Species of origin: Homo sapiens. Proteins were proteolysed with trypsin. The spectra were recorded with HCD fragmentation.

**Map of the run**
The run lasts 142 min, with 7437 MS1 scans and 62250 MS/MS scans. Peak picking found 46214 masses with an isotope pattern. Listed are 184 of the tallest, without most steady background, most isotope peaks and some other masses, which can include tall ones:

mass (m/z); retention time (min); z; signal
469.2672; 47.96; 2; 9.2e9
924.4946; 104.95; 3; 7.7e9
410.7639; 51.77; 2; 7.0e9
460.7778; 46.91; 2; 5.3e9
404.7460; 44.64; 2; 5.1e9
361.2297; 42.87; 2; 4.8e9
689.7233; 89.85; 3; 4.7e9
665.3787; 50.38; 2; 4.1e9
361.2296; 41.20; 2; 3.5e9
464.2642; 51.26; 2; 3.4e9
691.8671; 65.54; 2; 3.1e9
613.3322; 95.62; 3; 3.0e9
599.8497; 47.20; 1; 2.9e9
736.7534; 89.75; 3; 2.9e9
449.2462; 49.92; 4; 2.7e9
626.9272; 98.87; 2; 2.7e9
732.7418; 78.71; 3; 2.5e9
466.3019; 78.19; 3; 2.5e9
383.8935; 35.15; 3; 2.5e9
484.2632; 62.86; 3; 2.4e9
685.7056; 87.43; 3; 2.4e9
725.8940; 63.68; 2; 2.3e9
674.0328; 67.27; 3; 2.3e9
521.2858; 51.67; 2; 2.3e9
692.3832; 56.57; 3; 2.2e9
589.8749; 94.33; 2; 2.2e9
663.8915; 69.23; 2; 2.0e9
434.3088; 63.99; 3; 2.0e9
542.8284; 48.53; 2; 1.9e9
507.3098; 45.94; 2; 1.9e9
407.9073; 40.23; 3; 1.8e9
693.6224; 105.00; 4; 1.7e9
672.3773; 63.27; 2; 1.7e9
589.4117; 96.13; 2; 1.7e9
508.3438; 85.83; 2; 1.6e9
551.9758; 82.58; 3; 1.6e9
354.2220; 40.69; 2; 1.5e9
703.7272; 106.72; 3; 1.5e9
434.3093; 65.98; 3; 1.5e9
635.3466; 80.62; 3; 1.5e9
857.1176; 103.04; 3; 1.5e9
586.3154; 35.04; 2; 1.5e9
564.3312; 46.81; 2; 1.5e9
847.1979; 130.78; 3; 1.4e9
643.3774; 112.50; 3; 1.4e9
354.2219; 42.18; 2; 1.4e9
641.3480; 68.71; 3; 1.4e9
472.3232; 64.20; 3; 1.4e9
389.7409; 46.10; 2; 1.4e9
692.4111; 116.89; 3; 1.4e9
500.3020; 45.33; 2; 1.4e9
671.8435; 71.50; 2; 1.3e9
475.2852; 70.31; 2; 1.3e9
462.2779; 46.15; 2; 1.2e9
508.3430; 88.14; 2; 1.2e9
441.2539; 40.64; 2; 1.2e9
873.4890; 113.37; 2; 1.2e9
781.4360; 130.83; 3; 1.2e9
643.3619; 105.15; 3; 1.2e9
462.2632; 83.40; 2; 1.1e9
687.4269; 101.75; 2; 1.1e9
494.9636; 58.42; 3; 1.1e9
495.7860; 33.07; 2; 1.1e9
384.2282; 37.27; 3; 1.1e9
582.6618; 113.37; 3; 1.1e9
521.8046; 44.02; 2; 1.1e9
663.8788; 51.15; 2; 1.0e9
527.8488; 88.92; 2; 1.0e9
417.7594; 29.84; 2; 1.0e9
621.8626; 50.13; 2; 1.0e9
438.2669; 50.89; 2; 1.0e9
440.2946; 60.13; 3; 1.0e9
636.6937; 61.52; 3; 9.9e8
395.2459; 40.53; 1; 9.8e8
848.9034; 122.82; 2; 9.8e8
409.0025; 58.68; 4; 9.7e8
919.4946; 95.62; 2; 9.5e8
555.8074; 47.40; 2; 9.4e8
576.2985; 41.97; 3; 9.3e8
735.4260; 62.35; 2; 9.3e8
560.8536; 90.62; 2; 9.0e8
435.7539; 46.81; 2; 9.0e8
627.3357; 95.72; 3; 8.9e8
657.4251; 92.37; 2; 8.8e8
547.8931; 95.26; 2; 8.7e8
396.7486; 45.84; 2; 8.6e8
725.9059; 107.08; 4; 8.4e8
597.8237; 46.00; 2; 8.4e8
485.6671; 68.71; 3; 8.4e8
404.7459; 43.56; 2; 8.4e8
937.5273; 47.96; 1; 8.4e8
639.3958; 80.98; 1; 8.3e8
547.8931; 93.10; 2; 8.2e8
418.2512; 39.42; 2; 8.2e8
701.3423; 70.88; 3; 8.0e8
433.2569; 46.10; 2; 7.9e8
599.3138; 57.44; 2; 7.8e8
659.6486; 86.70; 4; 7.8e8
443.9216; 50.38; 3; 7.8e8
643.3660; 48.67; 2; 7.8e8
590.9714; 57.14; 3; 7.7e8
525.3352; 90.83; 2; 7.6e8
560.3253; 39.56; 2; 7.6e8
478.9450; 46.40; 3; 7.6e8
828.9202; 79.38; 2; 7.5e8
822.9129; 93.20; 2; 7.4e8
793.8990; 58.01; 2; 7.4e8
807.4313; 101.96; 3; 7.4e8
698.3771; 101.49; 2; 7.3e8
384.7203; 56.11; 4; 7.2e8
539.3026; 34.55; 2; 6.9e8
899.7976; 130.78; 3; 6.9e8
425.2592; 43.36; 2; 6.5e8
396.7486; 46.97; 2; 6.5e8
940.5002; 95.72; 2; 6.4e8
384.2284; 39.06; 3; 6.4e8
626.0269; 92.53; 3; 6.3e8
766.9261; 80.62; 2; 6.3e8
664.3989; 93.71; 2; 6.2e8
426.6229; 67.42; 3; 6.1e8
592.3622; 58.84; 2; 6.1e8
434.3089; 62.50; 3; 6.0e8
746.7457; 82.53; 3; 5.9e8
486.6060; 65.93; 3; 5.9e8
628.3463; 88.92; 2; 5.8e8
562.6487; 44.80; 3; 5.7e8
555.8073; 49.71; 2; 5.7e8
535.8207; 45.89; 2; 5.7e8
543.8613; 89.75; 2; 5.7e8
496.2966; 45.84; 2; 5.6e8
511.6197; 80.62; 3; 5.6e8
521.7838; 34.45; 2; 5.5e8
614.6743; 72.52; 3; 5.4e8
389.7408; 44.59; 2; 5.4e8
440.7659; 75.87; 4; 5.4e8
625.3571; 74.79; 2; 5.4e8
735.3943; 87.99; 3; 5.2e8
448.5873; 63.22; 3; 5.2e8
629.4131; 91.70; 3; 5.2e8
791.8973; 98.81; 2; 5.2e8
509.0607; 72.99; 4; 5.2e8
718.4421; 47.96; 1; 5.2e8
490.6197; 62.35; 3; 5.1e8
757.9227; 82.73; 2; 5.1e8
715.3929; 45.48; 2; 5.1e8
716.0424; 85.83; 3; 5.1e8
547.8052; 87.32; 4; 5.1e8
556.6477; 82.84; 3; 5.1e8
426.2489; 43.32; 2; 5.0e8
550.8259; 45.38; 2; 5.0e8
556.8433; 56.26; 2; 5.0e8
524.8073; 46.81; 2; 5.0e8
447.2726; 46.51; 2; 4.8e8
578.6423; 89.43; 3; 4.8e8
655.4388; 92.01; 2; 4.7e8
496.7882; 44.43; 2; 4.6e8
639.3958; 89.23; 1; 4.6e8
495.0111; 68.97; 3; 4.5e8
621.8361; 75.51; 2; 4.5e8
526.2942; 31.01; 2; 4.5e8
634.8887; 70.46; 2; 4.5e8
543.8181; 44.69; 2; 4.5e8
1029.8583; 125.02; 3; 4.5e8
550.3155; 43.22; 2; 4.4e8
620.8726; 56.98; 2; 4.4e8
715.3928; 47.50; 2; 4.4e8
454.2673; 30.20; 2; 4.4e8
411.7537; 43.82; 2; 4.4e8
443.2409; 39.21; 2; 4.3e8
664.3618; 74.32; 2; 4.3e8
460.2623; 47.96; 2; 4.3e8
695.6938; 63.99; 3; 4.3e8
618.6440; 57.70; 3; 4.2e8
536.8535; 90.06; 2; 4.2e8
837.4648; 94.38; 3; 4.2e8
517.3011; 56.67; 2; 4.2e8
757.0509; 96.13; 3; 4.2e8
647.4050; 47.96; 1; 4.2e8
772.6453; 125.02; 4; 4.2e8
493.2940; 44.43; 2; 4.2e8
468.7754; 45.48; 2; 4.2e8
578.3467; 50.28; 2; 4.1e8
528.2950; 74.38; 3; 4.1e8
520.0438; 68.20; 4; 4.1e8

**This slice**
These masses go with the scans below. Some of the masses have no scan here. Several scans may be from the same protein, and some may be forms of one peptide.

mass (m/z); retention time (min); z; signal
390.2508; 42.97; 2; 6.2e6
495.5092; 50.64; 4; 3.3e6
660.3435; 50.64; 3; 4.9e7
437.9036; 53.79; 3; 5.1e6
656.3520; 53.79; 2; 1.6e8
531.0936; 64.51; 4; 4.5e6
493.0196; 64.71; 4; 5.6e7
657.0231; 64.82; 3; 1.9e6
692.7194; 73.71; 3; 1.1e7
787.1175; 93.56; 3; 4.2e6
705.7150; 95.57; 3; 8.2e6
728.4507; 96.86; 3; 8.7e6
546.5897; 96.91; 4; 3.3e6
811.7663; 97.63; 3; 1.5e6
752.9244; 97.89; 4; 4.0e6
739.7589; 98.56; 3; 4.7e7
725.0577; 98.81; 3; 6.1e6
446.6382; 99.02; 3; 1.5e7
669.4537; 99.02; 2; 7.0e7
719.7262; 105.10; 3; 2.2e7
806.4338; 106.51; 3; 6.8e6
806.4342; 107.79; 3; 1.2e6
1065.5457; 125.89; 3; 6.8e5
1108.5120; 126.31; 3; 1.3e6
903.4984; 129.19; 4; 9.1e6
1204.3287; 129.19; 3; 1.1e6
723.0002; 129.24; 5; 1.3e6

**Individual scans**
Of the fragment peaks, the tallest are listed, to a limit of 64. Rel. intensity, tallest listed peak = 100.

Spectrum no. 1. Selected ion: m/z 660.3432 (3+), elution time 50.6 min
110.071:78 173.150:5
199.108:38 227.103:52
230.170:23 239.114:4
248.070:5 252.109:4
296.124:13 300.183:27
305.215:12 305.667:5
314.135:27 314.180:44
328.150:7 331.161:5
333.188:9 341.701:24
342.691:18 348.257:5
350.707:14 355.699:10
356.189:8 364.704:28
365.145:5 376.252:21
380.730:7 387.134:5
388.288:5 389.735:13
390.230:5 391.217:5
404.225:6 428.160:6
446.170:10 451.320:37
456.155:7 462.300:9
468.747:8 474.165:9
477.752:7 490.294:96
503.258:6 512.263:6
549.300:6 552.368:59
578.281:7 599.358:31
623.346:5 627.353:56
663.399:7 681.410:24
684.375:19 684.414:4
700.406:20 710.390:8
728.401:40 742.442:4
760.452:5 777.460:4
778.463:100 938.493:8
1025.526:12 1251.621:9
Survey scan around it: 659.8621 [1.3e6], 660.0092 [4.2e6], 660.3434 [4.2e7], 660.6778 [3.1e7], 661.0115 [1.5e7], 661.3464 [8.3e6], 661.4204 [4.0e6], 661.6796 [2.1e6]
Match: (tmtpro)-ANHTPESC(cam)PETK(tmtpro) (0.99)
Annotated peaks: y1 (451.320); y2 (552.368); y3 (681.410); y4 (778.463); y4++ (389.735); y5 (938.493); y6 (1025.526); y8 (1251.621); b1 (376.252); b2 (490.294); b3 (627.353); b3++ (314.180); b4 (728.401); b4++ (364.704); b6++ (477.752); y3-H2O (663.399); y4-H2O (760.452); y4-H2O++ (380.730); b3-NH3++ (305.667); b4-H2O (710.390); b4-H2O++ (355.699); b4-NH3++ (356.189); b5-H2O++ (404.225); b6-H2O++ (468.747); b7-H2O++ (512.263); a1 (348.257); a2 (462.300); a3 (599.358); a4 (700.406); internal TP (199.108); internal PE (227.103); internal HT (239.114); internal SC(cam) (248.070); internal NH (252.109); internal PES-H2O (296.124); internal PES (314.135); internal TPE (328.150); internal C(cam)PE (387.134); internal PESC(cam) (474.165); imm(H) (110.071); whole tag (305.215)

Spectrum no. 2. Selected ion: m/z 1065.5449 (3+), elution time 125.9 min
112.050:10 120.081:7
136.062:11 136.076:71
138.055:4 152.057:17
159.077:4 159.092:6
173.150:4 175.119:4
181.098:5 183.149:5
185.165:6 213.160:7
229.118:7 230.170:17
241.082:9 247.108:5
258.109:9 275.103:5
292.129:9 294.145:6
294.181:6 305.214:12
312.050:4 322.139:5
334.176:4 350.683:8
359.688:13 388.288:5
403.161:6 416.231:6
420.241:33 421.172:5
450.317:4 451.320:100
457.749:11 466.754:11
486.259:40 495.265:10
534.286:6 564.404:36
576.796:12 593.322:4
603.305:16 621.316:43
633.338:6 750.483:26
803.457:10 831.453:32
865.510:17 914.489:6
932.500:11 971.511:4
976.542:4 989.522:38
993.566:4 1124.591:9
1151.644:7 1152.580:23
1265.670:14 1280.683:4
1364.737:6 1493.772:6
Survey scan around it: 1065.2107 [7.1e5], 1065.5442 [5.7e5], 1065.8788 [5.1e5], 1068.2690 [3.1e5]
Match: (tmtpro)-DGGSPITGYLVEYQEEGTQDWIK(tmtpro) via the M+1 peak (0.99)
Annotated peaks: y1 (451.320); y2 (564.404); y3 (750.483); y4 (865.510); y5 (993.566); y7 (1151.644); y8 (1280.683); b1 (420.241); b3 (534.286); b4 (621.316); b6 (831.453); b7 (932.500); b8 (989.522); b9 (1152.580); b10 (1265.670); b11 (1364.737); b12 (1493.772); y5-NH3 (976.542); b4-H2O (603.305); b7-H2O (914.489); b8-H2O (971.511); a4 (593.322); a6 (803.457); a9 (1124.591); internal TG (159.077); internal LV-CO (185.165); internal LV (213.160); internal VE (229.118); internal QE (258.109); internal YQ (292.129); internal TGY (322.139); internal GYL (334.176); internal EYQ-H2O (403.161); internal EYQ (421.172); imm(Y) (136.076); imm(W) (159.092); whole tag (305.214)

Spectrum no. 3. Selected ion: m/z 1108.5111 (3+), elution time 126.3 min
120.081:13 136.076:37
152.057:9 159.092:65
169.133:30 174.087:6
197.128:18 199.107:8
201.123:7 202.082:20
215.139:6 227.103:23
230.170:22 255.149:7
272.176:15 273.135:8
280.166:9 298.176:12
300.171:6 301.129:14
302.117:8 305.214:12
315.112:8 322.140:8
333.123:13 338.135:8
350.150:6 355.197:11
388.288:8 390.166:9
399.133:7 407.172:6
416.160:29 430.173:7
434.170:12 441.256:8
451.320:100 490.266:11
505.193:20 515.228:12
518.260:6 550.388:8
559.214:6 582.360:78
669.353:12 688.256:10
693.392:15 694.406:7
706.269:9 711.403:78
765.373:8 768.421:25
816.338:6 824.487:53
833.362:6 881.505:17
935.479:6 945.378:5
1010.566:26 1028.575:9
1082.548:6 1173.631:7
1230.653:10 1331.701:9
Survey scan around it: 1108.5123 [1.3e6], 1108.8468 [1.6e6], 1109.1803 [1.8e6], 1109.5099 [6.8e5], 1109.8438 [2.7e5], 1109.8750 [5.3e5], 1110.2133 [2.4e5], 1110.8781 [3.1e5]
Match: NSMTVNWEEPEYDGGSPVTGYWLEMK(tmtpro) (0.90)
Annotated peaks: y1 (451.320); y2 (582.360); y3 (711.403); y4 (824.487); y5 (1010.566); y6 (1173.631); y7 (1230.653); y8 (1331.701); b2 (202.082); b3 (333.123); b4 (434.170); b7 (833.362); y3-H2O (693.392); b3-H2O (315.112); b4-H2O (416.160); b5-H2O (515.228); b7-NH3 (816.338); b8-NH3 (945.378); a2 (174.087); internal PV-CO (169.133); internal PV (197.128); internal EP-CO (199.107); internal TV (201.123); internal EP (227.103); internal WL-CO (272.176); internal NW-CO (273.135); internal PVT-H2O (280.166); internal PVT (298.176); internal WL (300.171); internal NW (301.129); internal TGY (322.140); internal YW (350.150); internal PVTG (355.197); internal PEY (390.166); internal GYW (407.172); internal NWE (430.173); internal PEYD (505.193); internal PVTGY (518.260); internal NWEE (559.214); imm(Y) (136.076); imm(W) (159.092); whole tag (305.214)

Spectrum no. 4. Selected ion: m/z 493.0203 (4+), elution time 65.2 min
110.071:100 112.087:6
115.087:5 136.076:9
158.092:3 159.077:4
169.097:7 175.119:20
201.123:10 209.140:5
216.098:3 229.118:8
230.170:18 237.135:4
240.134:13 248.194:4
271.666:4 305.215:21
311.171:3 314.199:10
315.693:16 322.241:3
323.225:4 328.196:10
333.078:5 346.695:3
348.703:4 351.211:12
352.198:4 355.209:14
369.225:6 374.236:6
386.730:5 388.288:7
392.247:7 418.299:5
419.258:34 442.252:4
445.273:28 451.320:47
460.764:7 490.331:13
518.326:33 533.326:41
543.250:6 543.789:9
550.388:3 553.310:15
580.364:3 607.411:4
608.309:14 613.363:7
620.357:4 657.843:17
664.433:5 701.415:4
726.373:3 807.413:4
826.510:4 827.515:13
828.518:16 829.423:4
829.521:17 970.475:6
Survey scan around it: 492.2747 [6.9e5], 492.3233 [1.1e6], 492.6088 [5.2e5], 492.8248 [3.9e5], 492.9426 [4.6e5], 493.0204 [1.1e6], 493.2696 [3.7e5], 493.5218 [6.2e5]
Match: (tmtpro)-NVHVEVYDRPSPPR (0.99)
Annotated peaks: y1 (175.119); y3 (369.225); y5 (553.310); y6++ (355.209); y9++ (543.789); y10++ (608.309); y11++ (657.843); y12++ (726.373); b1 (419.258); b2 (518.326); b3++ (328.196); b5++ (442.252); y1-NH3 (158.092); y3-H2O (351.211); y3-NH3 (352.198); y6-NH3++ (346.695); y7-NH3 (807.413); y8-NH3 (970.475); a2 (490.331); internal VE-CO (201.123); internal VH-CO (209.140); internal VE (229.118); internal VH (237.135); imm(H) (110.071); imm(R-NH3) (112.087); imm(Y) (136.076); whole tag (305.215)

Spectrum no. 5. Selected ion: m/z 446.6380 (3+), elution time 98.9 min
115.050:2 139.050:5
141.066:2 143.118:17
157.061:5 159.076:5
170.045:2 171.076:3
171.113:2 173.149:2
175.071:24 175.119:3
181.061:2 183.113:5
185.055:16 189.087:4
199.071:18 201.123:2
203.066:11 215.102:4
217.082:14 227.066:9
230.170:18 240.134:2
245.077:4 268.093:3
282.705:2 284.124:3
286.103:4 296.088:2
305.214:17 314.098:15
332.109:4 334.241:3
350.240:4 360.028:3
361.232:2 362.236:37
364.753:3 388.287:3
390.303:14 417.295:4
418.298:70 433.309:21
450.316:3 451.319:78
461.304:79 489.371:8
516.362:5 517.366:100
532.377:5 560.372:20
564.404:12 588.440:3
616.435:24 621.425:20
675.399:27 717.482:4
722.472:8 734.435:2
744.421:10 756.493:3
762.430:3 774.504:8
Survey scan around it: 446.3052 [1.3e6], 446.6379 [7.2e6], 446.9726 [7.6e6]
Match: (tmtpro)-LVVTGLK(tmtpro) (0.99)
Annotated peaks: y1 (451.319); y2 (564.404); y2++ (282.705); y3 (621.425); y4 (722.472); b1 (418.298); b2 (517.366); b3 (616.435); b4 (717.482); b5 (774.504); y1-H2O (433.309); b5-H2O (756.493); a1 (390.303); a2 (489.371); a3 (588.440); internal TG-H2O (141.066); internal GL-CO (143.118); internal TG (159.076); internal GL (171.113); internal VT-H2O (183.113); internal VT (201.123); whole tag (305.214)

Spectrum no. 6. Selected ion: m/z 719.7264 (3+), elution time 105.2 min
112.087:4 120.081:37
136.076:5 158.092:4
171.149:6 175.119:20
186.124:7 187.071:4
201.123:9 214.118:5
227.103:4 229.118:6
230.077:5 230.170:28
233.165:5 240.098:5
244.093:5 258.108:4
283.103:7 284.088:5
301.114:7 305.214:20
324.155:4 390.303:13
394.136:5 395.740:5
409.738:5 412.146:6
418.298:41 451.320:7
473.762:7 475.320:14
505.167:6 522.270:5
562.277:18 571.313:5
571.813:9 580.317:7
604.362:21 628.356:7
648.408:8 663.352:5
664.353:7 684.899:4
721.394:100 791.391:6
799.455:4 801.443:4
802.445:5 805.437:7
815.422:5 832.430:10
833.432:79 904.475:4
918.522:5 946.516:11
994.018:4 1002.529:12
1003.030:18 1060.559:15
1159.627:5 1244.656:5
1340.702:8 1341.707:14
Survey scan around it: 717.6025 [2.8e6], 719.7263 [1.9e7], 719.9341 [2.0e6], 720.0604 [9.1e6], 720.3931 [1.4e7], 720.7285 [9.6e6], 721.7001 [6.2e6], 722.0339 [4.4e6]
Match: (tmtpro)-DRLEPPELILDANMAR (0.90)
Annotated peaks: y1 (175.119); y5 (562.277); b4++ (409.738); b7++ (571.313); y1-NH3 (158.092); b4-NH3 (801.443); imm(R-NH3) (112.087); whole tag (305.214)

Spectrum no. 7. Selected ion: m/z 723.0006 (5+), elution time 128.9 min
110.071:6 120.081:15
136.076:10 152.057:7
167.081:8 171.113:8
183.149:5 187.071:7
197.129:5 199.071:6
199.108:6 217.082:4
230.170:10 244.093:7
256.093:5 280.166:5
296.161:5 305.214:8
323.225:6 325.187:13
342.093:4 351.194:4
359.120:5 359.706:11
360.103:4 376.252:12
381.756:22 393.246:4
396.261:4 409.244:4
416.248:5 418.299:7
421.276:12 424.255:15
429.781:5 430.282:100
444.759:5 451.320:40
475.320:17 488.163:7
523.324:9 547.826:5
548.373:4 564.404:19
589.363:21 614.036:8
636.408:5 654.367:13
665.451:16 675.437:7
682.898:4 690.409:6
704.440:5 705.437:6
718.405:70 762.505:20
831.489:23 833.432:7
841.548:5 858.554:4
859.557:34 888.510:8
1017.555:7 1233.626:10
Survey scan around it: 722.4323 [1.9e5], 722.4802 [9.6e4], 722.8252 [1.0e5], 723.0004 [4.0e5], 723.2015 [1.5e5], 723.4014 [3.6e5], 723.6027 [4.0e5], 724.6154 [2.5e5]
Match: (tmtpro)-AVNEIGESEPSLPLNVVIQDDEVPPTIK(tmtpro) (0.90)
Annotated peaks: y1 (451.320); y2 (564.404); y3 (665.451); y4 (762.505); y4++ (381.756); y5 (859.557); y5++ (430.282); b1 (376.252); b2 (475.320); b3 (589.363); b4 (718.405); b5 (831.489); b6 (888.510); b7 (1017.555); b9 (1233.626); y5-H2O (841.548); y5-H2O++ (421.276); a4 (690.409); internal IG (171.113); internal GE (187.071); internal VP (197.129); internal ES-H2O (199.071); internal PT (199.108); internal ES (217.082); internal NE (244.093); internal PPT (296.161); internal PLN (325.187); internal DDE-H2O (342.093); internal QDD (359.120); internal DDE (360.103); internal PPTI (409.244); internal PLNV (424.255); internal QDDE (488.163); internal PLNVV (523.324); internal PLNVVI (636.408); whole tag (305.214)

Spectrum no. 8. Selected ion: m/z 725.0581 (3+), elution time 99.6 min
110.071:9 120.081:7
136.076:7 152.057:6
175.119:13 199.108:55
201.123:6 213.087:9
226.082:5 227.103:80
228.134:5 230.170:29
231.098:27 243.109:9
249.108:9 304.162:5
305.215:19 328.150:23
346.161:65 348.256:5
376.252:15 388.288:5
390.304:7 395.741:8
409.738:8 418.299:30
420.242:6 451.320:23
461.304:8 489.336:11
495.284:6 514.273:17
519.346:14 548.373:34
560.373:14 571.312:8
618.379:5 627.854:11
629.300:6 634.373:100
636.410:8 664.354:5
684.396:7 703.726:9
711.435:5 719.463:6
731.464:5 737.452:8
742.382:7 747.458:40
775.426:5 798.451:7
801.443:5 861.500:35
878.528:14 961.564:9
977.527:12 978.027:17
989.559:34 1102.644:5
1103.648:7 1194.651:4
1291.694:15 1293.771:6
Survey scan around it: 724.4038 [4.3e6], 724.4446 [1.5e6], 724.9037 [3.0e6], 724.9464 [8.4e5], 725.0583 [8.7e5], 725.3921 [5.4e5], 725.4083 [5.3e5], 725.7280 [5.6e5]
Relative to scan 6, this peptide measures about 16.00 Da heavier. The peaks in common include that scan's b4++, b7++ and y1.
Match: (tmtpro)-DRLEPPELILDANM(ox)AR (0.90)
Annotated peaks: y1 (175.119); b1 (420.242); b4++ (409.738); b7++ (571.312); b8++ (627.854); b9++ (684.396); b11++ (798.451); y5-CH4SO (514.273); y6-CH4SO (629.300); y7-CH4SO (742.382); y11-CH4SO (1194.651); y12-CH4SO (1291.694); b4-NH3 (801.443); precursor-CH4SO+++ (703.726); whole tag (305.215)
Another precursor seems to contribute: (tmtpro)-LTDINQLPET, 2+, precursor 724.40. Ions: y2 (249.108); y3 (346.161); b2 (519.346); b3 (634.373); b4 (747.458); b5 (861.500); b6 (989.559); b7 (1102.644)

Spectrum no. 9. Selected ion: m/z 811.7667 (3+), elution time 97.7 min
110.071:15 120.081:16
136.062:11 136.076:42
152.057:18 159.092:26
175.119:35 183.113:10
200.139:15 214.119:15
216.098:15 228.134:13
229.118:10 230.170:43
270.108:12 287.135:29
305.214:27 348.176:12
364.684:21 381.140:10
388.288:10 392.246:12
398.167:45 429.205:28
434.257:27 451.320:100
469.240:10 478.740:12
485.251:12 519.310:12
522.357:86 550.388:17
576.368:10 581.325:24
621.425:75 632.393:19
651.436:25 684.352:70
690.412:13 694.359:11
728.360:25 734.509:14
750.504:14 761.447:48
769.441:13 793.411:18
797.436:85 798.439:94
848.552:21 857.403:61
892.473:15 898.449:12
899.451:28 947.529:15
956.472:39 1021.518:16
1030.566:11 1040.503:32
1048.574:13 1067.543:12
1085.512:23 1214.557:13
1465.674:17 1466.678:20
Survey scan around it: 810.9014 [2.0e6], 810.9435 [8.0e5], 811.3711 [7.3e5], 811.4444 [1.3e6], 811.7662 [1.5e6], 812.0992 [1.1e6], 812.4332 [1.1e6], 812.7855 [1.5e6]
Match: (tmtpro)-EFM(ox)EVEEGTNVNIVAK(tmtpro) (0.99)
Annotated peaks: y1 (451.320); y2 (522.357); y3 (621.425); y4 (734.509); y5 (848.552); b1 (434.257); b2 (581.325); b3 (728.360); b4 (857.403); b5 (956.472); b6 (1085.512); b7 (1214.557); b5-CH4SO (892.473); b6-CH4SO (1021.518); imm(F) (120.081); whole tag (305.214)
Another precursor seems to contribute: (tmtpro)-TVAGGAWTYNTTSAVTVK(tmtpro), 3+, precursor 812.45. Ions: y2 (550.388); b3 (576.368); y3 (651.436); b5 (690.412); y4 (750.504); b6 (761.447); b7 (947.529); b8 (1048.574)

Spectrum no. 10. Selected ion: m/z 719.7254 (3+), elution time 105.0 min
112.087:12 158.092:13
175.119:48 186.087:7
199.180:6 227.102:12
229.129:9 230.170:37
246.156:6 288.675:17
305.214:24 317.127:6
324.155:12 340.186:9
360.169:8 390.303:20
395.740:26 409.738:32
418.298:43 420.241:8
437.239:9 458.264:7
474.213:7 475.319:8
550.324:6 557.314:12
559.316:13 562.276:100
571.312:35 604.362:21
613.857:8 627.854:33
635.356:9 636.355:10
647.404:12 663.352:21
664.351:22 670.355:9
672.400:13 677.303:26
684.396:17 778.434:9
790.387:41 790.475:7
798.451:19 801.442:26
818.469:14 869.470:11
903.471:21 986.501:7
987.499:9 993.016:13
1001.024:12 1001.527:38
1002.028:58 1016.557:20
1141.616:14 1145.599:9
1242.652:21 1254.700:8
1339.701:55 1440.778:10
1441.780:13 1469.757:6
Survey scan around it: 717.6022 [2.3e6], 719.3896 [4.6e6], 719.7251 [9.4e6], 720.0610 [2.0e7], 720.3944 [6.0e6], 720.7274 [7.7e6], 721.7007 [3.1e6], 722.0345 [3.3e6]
Same precursor as scan 6 and at about the same time. Recurring here: that scan's b4++, b7++, y1 and y5.
Match: (tmtpro)-DRLEPPELILDANMAR (0.99)
Annotated peaks: y1 (175.119); y2 (246.156); y5 (562.276); y6 (677.303); y7 (790.387); y8 (903.471); y9 (1016.557); y10 (1145.599); y11 (1242.652); y12 (1339.701); y12++ (670.355); y15++ (869.470); b1 (420.241); b2++ (288.675); b4 (818.469); b4++ (409.738); b5++ (458.264); b7 (1141.616); b7++ (571.312); b8 (1254.700); b8++ (627.854); b9++ (684.396); b11++ (798.451); y1-NH3 (158.092); y2-NH3 (229.129); y3-NH3 (360.169); y4-NH3 (474.213); b2-NH3 (559.316); b3-NH3 (672.400); b4-NH3 (801.442); a4 (790.475); internal AN (186.087); internal EP (227.102); internal ANM (317.127); internal EPP (324.155); internal LEP (340.186); internal LEPP (437.239); internal PPELI (550.324); imm(R-NH3) (112.087); whole tag (305.214)

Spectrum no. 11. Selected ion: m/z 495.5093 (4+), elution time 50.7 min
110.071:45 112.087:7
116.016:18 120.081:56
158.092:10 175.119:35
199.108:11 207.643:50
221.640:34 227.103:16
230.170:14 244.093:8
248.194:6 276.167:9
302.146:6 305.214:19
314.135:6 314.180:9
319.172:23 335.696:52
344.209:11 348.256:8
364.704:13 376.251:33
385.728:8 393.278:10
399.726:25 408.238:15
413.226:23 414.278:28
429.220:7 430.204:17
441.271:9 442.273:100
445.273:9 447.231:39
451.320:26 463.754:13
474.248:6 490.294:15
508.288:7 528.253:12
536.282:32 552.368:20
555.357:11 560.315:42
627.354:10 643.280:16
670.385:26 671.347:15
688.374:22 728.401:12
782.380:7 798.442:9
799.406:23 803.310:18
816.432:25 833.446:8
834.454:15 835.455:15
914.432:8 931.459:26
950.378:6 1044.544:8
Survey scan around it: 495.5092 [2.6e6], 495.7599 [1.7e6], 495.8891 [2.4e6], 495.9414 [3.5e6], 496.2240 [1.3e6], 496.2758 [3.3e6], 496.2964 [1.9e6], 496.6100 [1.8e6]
The same neutral mass as scan 1, at another charge and at about the same time. The peaks in common include that scan's b1, b2, b3, b3++, b4, b4++, y1 and y2.
Match: (tmtpro)-ANHTPESC(cam)PETK(tmtpro) (0.99)
Annotated peaks: y1 (451.320); y2 (552.368); b1 (376.251); b2 (490.294); b3 (627.354); b3++ (314.180); b4 (728.401); b4++ (364.704); a1 (348.256); imm(H) (110.071); whole tag (305.214)
Another precursor seems to contribute: (tmtpro)-AC(cam)FC(cam)DDHTR, 3+, precursor 495.89. Ions: y1 (175.119); y2 (276.167); y3 (413.226); y4 (528.253); b2 (536.282); y5 (643.280); y6 (803.310); y7 (950.378)

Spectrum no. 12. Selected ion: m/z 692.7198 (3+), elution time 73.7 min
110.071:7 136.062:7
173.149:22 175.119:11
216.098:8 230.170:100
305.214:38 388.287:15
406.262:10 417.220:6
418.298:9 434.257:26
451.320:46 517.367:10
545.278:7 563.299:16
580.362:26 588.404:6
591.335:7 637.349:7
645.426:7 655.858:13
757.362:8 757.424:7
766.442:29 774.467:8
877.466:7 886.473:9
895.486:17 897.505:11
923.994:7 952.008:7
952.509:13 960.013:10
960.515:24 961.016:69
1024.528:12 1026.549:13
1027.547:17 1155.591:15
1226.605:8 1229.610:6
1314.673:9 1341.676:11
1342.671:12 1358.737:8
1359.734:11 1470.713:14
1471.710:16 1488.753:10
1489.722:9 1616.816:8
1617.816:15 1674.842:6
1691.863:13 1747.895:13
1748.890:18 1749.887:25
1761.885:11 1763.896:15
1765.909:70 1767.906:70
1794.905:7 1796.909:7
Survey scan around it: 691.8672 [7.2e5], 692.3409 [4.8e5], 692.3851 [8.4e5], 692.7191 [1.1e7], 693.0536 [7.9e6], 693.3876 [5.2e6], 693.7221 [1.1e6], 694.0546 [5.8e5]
Match: (tmtpro)-EEGK(tmtpro)EEWEK(tmtpro) (0.99)
Annotated peaks: y1 (451.320); y2 (580.362); y3 (766.442); y4 (895.486); y5 (1024.528); y7++ (757.424); b1 (434.257); b2 (563.299); b5++ (591.335); b6++ (655.858); y4-H2O (877.466); a1 (406.262); whole tag (305.214)

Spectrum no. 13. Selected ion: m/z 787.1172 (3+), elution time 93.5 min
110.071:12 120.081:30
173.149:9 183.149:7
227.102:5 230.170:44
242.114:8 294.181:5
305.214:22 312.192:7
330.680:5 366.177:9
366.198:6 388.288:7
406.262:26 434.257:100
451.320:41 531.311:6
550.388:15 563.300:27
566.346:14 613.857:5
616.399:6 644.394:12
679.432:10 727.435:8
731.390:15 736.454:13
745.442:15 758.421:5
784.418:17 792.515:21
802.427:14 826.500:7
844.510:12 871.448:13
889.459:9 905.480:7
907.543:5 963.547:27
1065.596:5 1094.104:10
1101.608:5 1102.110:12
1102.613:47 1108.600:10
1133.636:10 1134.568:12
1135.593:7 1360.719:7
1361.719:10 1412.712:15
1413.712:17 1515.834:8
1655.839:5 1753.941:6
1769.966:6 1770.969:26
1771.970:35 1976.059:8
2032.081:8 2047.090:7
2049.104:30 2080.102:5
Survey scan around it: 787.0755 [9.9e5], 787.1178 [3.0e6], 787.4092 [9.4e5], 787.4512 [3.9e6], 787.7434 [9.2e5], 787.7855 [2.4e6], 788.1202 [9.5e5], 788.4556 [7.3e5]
Match: (tmtpro)-EPITVPERPEDLEVK(tmtpro) (0.99)
Annotated peaks: y1 (451.320); y2 (550.388); y3 (679.432); y4 (792.515); y5 (907.543); y7 (1133.636); y10 (1515.834); y10++ (758.421); y14++ (963.547); b1 (434.257); b2 (531.311); b3 (644.394); b4 (745.442); b5 (844.510); b8++ (613.857); b11++ (784.418); b13++ (905.480); b4-H2O (727.435); b5-H2O (826.500); a1 (406.262); a3 (616.399); internal PIT-H2O (294.181); internal PIT (312.192); whole tag (305.214)

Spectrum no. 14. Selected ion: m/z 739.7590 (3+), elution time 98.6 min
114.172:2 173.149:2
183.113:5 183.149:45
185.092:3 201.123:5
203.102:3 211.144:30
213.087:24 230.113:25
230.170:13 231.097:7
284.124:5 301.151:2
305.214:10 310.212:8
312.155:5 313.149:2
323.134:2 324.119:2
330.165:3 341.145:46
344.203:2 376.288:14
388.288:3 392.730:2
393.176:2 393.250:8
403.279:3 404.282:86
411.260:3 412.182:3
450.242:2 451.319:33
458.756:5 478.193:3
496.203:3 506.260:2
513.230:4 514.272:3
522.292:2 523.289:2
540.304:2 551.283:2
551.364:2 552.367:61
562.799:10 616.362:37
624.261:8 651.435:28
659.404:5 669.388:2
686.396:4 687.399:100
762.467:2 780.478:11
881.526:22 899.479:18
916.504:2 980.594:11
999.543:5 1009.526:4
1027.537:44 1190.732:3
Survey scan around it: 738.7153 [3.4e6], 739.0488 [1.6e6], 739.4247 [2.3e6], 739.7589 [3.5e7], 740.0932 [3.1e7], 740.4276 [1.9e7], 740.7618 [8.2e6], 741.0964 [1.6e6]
Match: (tmtpro)-VPDAPDQPIVTEVTK(tmtpro) (0.99)
Annotated peaks: y1 (451.319); y2 (552.367); y3 (651.435); y4 (780.478); y5 (881.526); y6 (980.594); y8 (1190.732); b1 (404.282); b3 (616.362); b4 (687.399); b6 (899.479); b7 (1027.537); y4-H2O (762.467); b4-H2O (669.388); b7-H2O (1009.526); a1 (376.288); a4 (659.404); a7 (999.543); internal VT-H2O (183.113); internal PI-CO (183.149); internal PD-CO (185.092); internal VT (201.123); internal TE-CO (203.102); internal PI (211.144); internal PD (213.087); internal TE (231.097); internal PDA (284.124); internal PIV (310.212); internal VTE-H2O (312.155); internal VTE (330.165); internal PDQ (341.145); internal PIVT (411.260); internal APDQ (412.182); internal PDAPD (496.203); internal PIVTE (540.304); internal PDQPI (551.283); internal PDAPDQ (624.261); whole tag (305.214)

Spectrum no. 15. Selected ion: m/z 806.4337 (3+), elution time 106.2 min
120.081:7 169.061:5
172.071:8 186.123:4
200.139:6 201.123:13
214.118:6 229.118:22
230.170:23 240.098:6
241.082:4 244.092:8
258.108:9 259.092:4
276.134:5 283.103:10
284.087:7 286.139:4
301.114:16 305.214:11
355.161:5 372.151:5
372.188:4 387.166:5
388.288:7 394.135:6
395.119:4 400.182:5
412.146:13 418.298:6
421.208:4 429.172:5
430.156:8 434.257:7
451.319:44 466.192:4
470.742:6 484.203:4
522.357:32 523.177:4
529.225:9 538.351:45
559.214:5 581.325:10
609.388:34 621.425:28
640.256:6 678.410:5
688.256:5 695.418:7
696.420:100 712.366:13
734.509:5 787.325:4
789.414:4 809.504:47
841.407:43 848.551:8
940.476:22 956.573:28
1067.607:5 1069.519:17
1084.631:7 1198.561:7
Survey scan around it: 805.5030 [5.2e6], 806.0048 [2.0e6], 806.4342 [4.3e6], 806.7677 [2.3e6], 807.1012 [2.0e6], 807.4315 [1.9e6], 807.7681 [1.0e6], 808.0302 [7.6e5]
Against scan 9, this peptide measures about 16.00 Da lighter. The peaks in common include scan 9's b1, b2, y1, y2, y3, y4 and y5. Moved by the same mass: scan 9's b3 to 712.366, b4 to 841.407, b5 to 940.476, b6 to 1069.519, b7 to 1198.561.
Match: (tmtpro)-EFMEVEEGTNVNIVAK(tmtpro) (0.99)
Annotated peaks: y1 (451.319); y2 (522.357); y3 (621.425); y4 (734.509); y5 (848.551); b1 (434.257); b2 (581.325); b3 (712.366); b4 (841.407); b5 (940.476); b6 (1069.519); b7 (1198.561); internal GTNV (372.188); imm(F) (120.081); whole tag (305.214)

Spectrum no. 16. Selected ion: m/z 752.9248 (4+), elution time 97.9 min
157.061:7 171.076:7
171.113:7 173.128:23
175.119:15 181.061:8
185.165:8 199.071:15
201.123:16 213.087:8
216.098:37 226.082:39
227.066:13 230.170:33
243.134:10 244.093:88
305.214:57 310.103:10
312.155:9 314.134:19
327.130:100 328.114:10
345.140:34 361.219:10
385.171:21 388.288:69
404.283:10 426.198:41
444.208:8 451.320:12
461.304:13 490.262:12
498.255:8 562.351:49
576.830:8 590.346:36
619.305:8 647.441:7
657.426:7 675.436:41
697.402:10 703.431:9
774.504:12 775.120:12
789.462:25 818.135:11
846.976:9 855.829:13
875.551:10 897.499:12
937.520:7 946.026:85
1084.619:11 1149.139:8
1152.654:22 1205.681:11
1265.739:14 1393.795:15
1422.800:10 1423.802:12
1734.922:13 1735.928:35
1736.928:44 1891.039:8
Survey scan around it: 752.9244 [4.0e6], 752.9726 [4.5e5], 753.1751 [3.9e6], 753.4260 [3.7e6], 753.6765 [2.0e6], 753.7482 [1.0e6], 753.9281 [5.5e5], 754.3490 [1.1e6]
Match: NETVIEK(tmtpro)PTDALQITK(tmtpro)EEVSR (0.99)
Annotated peaks: y1 (175.119); y3 (361.219); y4 (490.262); y5 (619.305); y7 (1152.654); y7++ (576.830); y8 (1265.739); y9 (1393.795); y9++ (697.402); y11++ (789.462); y12++ (846.976); y13++ (897.499); y14 (1891.039); y14++ (946.026); y15+++ (775.120); y16+++ (818.135); y17+++ (855.829); b2 (244.093); b3 (345.140); b4 (444.208); y14-NH3++ (937.520); b2-H2O (226.082); b2-NH3 (227.066); b3-H2O (327.130); b3-NH3 (328.114); b4-H2O (426.198); a2 (216.098); internal TV-CO (173.128); internal TV (201.123); internal IE (243.134); internal PTD (314.134); internal PTDA (385.171); internal PTDAL (498.255); internal EK(tmtpro) (562.351); internal ITK(tmtpro) (647.441); internal IEK(tmtpro)-H2O (657.426); internal IEK(tmtpro) (675.436); internal VIEK(tmtpro) (774.504); whole tag (305.214)

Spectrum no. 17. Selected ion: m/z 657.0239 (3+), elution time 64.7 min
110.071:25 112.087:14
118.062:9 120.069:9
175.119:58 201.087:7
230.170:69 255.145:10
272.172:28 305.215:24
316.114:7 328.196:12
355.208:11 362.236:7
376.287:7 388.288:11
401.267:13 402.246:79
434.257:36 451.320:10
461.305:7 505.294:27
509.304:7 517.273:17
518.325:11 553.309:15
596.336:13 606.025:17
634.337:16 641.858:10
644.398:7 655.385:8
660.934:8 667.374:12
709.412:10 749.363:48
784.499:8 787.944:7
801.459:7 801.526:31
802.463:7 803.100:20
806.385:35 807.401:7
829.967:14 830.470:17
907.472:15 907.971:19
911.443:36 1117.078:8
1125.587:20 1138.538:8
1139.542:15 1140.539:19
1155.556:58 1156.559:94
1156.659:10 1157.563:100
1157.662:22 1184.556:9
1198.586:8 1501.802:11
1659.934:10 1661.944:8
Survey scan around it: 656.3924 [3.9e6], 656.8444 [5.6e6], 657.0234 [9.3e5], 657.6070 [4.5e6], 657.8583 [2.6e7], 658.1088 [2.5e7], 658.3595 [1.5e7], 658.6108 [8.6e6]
The same neutral mass as scan 4, in a different charge state and at about the same time. Shared peaks include scan 4's b2, b3++, y1, y5 and y6++.
Match: (tmtpro)-NVHVEVYDRPSPPR (0.90)
Annotated peaks: y1 (175.119); y2 (272.172); y5 (553.309); y6 (709.412); y6++ (355.208); b2 (518.325); b3 (655.385); b3++ (328.196); y2-NH3 (255.145); y10-NH3 (1198.586); imm(H) (110.071); imm(R-NH3) (112.087); whole tag (305.215)
Another precursor seems to contribute: (tmtpro)-GFSAEDVQR, 2+, precursor 656.84. Ions: y3 (402.246); b2 (509.304); y4 (517.273); b3 (596.336); b4 (667.374); b6 (911.443)

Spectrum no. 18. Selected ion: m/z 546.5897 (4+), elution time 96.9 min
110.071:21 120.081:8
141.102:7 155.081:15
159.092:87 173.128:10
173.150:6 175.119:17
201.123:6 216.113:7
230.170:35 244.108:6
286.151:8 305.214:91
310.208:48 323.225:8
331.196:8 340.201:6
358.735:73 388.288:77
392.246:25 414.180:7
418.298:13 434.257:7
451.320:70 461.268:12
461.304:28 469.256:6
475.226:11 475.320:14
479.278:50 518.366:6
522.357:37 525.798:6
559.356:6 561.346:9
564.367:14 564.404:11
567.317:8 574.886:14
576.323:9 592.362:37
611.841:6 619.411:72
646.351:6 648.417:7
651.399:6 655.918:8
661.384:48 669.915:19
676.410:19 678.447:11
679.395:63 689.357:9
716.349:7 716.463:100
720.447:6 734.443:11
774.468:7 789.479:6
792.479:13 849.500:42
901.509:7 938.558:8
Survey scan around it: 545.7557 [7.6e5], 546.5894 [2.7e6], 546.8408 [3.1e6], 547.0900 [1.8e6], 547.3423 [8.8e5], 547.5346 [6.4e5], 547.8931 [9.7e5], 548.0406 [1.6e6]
Match: (tmtpro)-SSISLGWK(tmtpro)PPAK(tmtpro) (0.99)
Annotated peaks: y1 (451.320); y2 (522.357); y3 (619.411); y3++ (310.208); y4 (716.463); y4++ (358.735); y5++ (574.886); b1 (392.246); b2 (479.278); b3 (592.362); b4 (679.395); b5 (792.479); b6 (849.500); b8++ (734.443); b2-H2O (461.268); b4-H2O (661.384); b5-H2O (774.468); a3 (564.367); a4 (651.399); internal SI-CO (173.128); internal SI (201.123); internal GW-CO (216.113); internal GW (244.108); internal GWK(tmtpro) (676.410); imm(W) (159.092); whole tag (305.214)

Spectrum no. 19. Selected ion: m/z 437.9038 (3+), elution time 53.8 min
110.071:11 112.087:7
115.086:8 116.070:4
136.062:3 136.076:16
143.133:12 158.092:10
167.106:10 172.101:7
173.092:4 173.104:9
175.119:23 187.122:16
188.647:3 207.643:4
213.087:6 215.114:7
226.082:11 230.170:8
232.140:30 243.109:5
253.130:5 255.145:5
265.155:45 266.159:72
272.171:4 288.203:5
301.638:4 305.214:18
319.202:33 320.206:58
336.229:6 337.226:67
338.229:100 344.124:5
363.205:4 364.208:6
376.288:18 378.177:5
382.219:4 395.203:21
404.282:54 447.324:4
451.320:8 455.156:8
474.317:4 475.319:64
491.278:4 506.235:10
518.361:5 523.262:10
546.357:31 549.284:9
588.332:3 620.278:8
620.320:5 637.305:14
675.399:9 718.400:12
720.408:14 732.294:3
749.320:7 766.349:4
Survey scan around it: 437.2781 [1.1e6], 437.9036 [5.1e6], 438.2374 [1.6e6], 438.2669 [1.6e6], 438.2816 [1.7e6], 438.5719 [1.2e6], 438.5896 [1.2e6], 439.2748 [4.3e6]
Match: (tmtpro)-VAAENQYGR (0.99)
Annotated peaks: y1 (175.119); y2 (232.140); y3 (395.203); y4 (523.262); y5 (637.305); y6 (766.349); b1 (404.282); b2 (475.319); b3 (546.357); b4 (675.399); y1-NH3 (158.092); y2-NH3 (215.114); y3-NH3 (378.177); y4-NH3 (506.235); y5-NH3 (620.278); y6-NH3 (749.320); a1 (376.288); a2 (447.324); a3 (518.361); imm(R-NH3) (112.087); imm(Y) (136.076); whole tag (305.214)

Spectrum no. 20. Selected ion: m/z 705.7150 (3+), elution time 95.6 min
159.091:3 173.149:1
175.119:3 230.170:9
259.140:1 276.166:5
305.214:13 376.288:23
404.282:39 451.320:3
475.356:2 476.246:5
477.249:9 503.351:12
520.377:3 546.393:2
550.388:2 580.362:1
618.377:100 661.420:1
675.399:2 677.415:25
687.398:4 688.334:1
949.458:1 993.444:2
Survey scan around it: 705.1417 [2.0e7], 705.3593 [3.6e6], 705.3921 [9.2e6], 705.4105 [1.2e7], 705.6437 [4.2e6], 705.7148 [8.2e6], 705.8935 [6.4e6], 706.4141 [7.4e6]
Match: (tmtpro)-AEWEEVTNTAVEK(tmtpro) via the M+1 peak (0.70)
Annotated peaks: y1 (451.320); y2 (580.362); b5 (949.458); y3-H2O (661.420); imm(W) (159.091); whole tag (305.214)

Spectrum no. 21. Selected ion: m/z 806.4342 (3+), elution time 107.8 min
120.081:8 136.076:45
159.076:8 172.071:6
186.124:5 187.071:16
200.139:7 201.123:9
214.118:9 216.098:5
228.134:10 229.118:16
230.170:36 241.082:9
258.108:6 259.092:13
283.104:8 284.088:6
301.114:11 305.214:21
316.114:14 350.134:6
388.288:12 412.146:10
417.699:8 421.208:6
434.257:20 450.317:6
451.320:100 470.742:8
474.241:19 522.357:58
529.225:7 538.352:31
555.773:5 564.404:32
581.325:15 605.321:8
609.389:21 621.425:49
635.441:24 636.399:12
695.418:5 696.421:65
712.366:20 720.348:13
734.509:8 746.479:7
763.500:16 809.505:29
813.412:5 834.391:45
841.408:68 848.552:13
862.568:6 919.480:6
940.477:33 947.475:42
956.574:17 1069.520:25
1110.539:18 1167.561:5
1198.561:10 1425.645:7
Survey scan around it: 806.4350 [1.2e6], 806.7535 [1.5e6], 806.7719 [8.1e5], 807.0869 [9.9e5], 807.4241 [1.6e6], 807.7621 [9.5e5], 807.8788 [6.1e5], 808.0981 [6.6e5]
Same precursor as scan 15, but 2 min later. Recurring here: that scan's b5, b6, b7, y1, y2, y3, y4 and y5.
Match: (tmtpro)-EFMEVEEGTNVNIVAK(tmtpro) (0.99)
Annotated peaks: y1 (451.320); y2 (522.357); y3 (621.425); y4 (734.509); y5 (848.552); b1 (434.257); b2 (581.325); b3 (712.366); b4 (841.408); b5 (940.477); b6 (1069.520); b7 (1198.561); a4 (813.412); internal EEG (316.114); imm(F) (120.081); whole tag (305.214)

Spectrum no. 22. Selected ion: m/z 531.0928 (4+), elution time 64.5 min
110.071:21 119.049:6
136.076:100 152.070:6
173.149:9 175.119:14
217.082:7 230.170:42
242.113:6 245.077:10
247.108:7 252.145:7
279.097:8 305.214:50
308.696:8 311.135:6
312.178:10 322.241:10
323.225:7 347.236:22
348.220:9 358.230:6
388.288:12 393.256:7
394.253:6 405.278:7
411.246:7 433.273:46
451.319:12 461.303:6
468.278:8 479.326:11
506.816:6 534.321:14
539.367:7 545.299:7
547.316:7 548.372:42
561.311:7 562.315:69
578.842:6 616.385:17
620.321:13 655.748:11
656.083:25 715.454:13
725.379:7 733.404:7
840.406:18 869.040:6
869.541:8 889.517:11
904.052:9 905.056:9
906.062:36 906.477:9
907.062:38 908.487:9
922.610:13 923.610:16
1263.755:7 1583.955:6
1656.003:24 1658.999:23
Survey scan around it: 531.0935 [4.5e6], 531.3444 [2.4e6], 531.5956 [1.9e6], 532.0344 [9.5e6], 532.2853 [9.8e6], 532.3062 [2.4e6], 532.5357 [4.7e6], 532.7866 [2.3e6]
Match: (tmtpro)-YSGK(tmtpro)PK(tmtpro)PK(tmtpro) (0.95)
Annotated peaks: y1 (451.319); y2 (548.372); y4++ (539.367); b1 (468.278); imm(Y) (136.076); whole tag (305.214)

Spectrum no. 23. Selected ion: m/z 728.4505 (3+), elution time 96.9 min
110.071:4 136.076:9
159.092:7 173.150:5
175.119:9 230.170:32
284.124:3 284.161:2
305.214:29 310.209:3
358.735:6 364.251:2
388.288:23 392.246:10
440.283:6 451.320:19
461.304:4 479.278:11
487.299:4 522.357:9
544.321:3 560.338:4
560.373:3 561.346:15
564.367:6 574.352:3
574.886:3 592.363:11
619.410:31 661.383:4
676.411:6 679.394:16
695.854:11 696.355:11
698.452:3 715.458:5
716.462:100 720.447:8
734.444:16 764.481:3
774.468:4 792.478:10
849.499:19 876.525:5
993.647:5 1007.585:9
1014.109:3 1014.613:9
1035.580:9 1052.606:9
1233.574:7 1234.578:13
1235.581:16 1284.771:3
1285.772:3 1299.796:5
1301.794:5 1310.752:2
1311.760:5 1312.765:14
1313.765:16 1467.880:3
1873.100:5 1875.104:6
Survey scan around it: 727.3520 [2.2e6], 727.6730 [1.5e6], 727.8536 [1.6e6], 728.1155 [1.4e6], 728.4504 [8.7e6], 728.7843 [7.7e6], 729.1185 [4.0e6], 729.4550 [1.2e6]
The same neutral mass as scan 18, at another charge and at about the same time. Recurring here: scan 18's b8++, y1, y2, y3, y3++, y4, y4++ and y5++.
Match: (tmtpro)-SSISLGWK(tmtpro)PPAK(tmtpro) (0.99)
Annotated peaks: y1 (451.320); y2 (522.357); y3 (619.410); y3++ (310.209); y4 (716.462); y4++ (358.735); y5++ (574.886); b1 (392.246); b2 (479.278); b3 (592.363); b4 (679.394); b5 (792.478); b6 (849.499); b7 (1035.580); b8 (1467.880); b8++ (734.444); y4-H2O (698.452); b3-H2O (574.352); b4-H2O (661.383); b5-H2O (774.468); a1 (364.251); a3 (564.367); a5 (764.481); a7 (1007.585); internal GWK(tmtpro) (676.411); imm(W) (159.092); whole tag (305.214)

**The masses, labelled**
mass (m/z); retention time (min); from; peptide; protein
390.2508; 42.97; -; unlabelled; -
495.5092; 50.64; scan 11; (tmtpro)-ANHTPESC(cam)PETK(tmtpro); TTN
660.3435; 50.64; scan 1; (tmtpro)-ANHTPESC(cam)PETK(tmtpro); TTN
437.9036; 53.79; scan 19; (tmtpro)-VAAENQYGR; TTN
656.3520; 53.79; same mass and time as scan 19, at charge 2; (tmtpro)-VAAENQYGR; TTN
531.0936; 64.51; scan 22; (tmtpro)-YSGK(tmtpro)PK(tmtpro)PK(tmtpro); TTN
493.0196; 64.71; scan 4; (tmtpro)-NVHVEVYDRPSPPR; TTN
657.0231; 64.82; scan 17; (tmtpro)-NVHVEVYDRPSPPR; TTN
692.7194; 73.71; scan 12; (tmtpro)-EEGK(tmtpro)EEWEK(tmtpro); TTN
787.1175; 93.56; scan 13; (tmtpro)-EPITVPERPEDLEVK(tmtpro); TTN
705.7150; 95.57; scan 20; (tmtpro)-AEWEEVTNTAVEK(tmtpro) via the M+1 peak (uncertain); TTN, if the peptide is right
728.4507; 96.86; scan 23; (tmtpro)-SSISLGWK(tmtpro)PPAK(tmtpro); TTN
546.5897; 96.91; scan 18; (tmtpro)-SSISLGWK(tmtpro)PPAK(tmtpro); TTN
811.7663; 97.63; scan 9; (tmtpro)-EFM(ox)EVEEGTNVNIVAK(tmtpro); TTN
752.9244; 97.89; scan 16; NETVIEK(tmtpro)PTDALQITK(tmtpro)EEVSR; TTN
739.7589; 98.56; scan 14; (tmtpro)-VPDAPDQPIVTEVTK(tmtpro); TTN
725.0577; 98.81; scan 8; (tmtpro)-DRLEPPELILDANM(ox)AR; TTN
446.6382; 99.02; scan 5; (tmtpro)-LVVTGLK(tmtpro); TTN
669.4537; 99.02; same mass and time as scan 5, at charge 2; (tmtpro)-LVVTGLK(tmtpro); TTN
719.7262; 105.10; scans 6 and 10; (tmtpro)-DRLEPPELILDANMAR; TTN
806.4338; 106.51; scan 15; (tmtpro)-EFMEVEEGTNVNIVAK(tmtpro); TTN
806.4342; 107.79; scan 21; (tmtpro)-EFMEVEEGTNVNIVAK(tmtpro); TTN
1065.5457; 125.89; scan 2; (tmtpro)-DGGSPITGYLVEYQEEGTQDWIK(tmtpro) via the M+1 peak; TTN
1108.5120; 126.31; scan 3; NSMTVNWEEPEYDGGSPVTGYWLEMK(tmtpro); TTN
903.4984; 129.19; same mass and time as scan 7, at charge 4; (tmtpro)-AVNEIGESEPSLPLNVVIQDDEVPPTIK(tmtpro); TTN
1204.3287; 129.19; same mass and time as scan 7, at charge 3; (tmtpro)-AVNEIGESEPSLPLNVVIQDDEVPPTIK(tmtpro); TTN
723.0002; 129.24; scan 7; (tmtpro)-AVNEIGESEPSLPLNVVIQDDEVPPTIK(tmtpro); TTN

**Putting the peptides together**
- Scans 1, 2, 3, 4, 5, 6, 7, 8, 9, 10, 11, 12, 13, 14, 15, 16, 17, 18, 19, 21, 22 and 23: 15 peptides of Titin (TTN, Q8WZ42). These scans cover residues 16298-16325, 16362-16382, 16416-16429, 16646-16657, 17051-17066, 17258-17283, 17388-17396, 17407-17413, 17639-17653, 17769-17776, 17938-17952, 18089-18100, 18138-18153, 18310-18318 and 18363-18385 of its 34350 residues. Scan 20 may belong here too.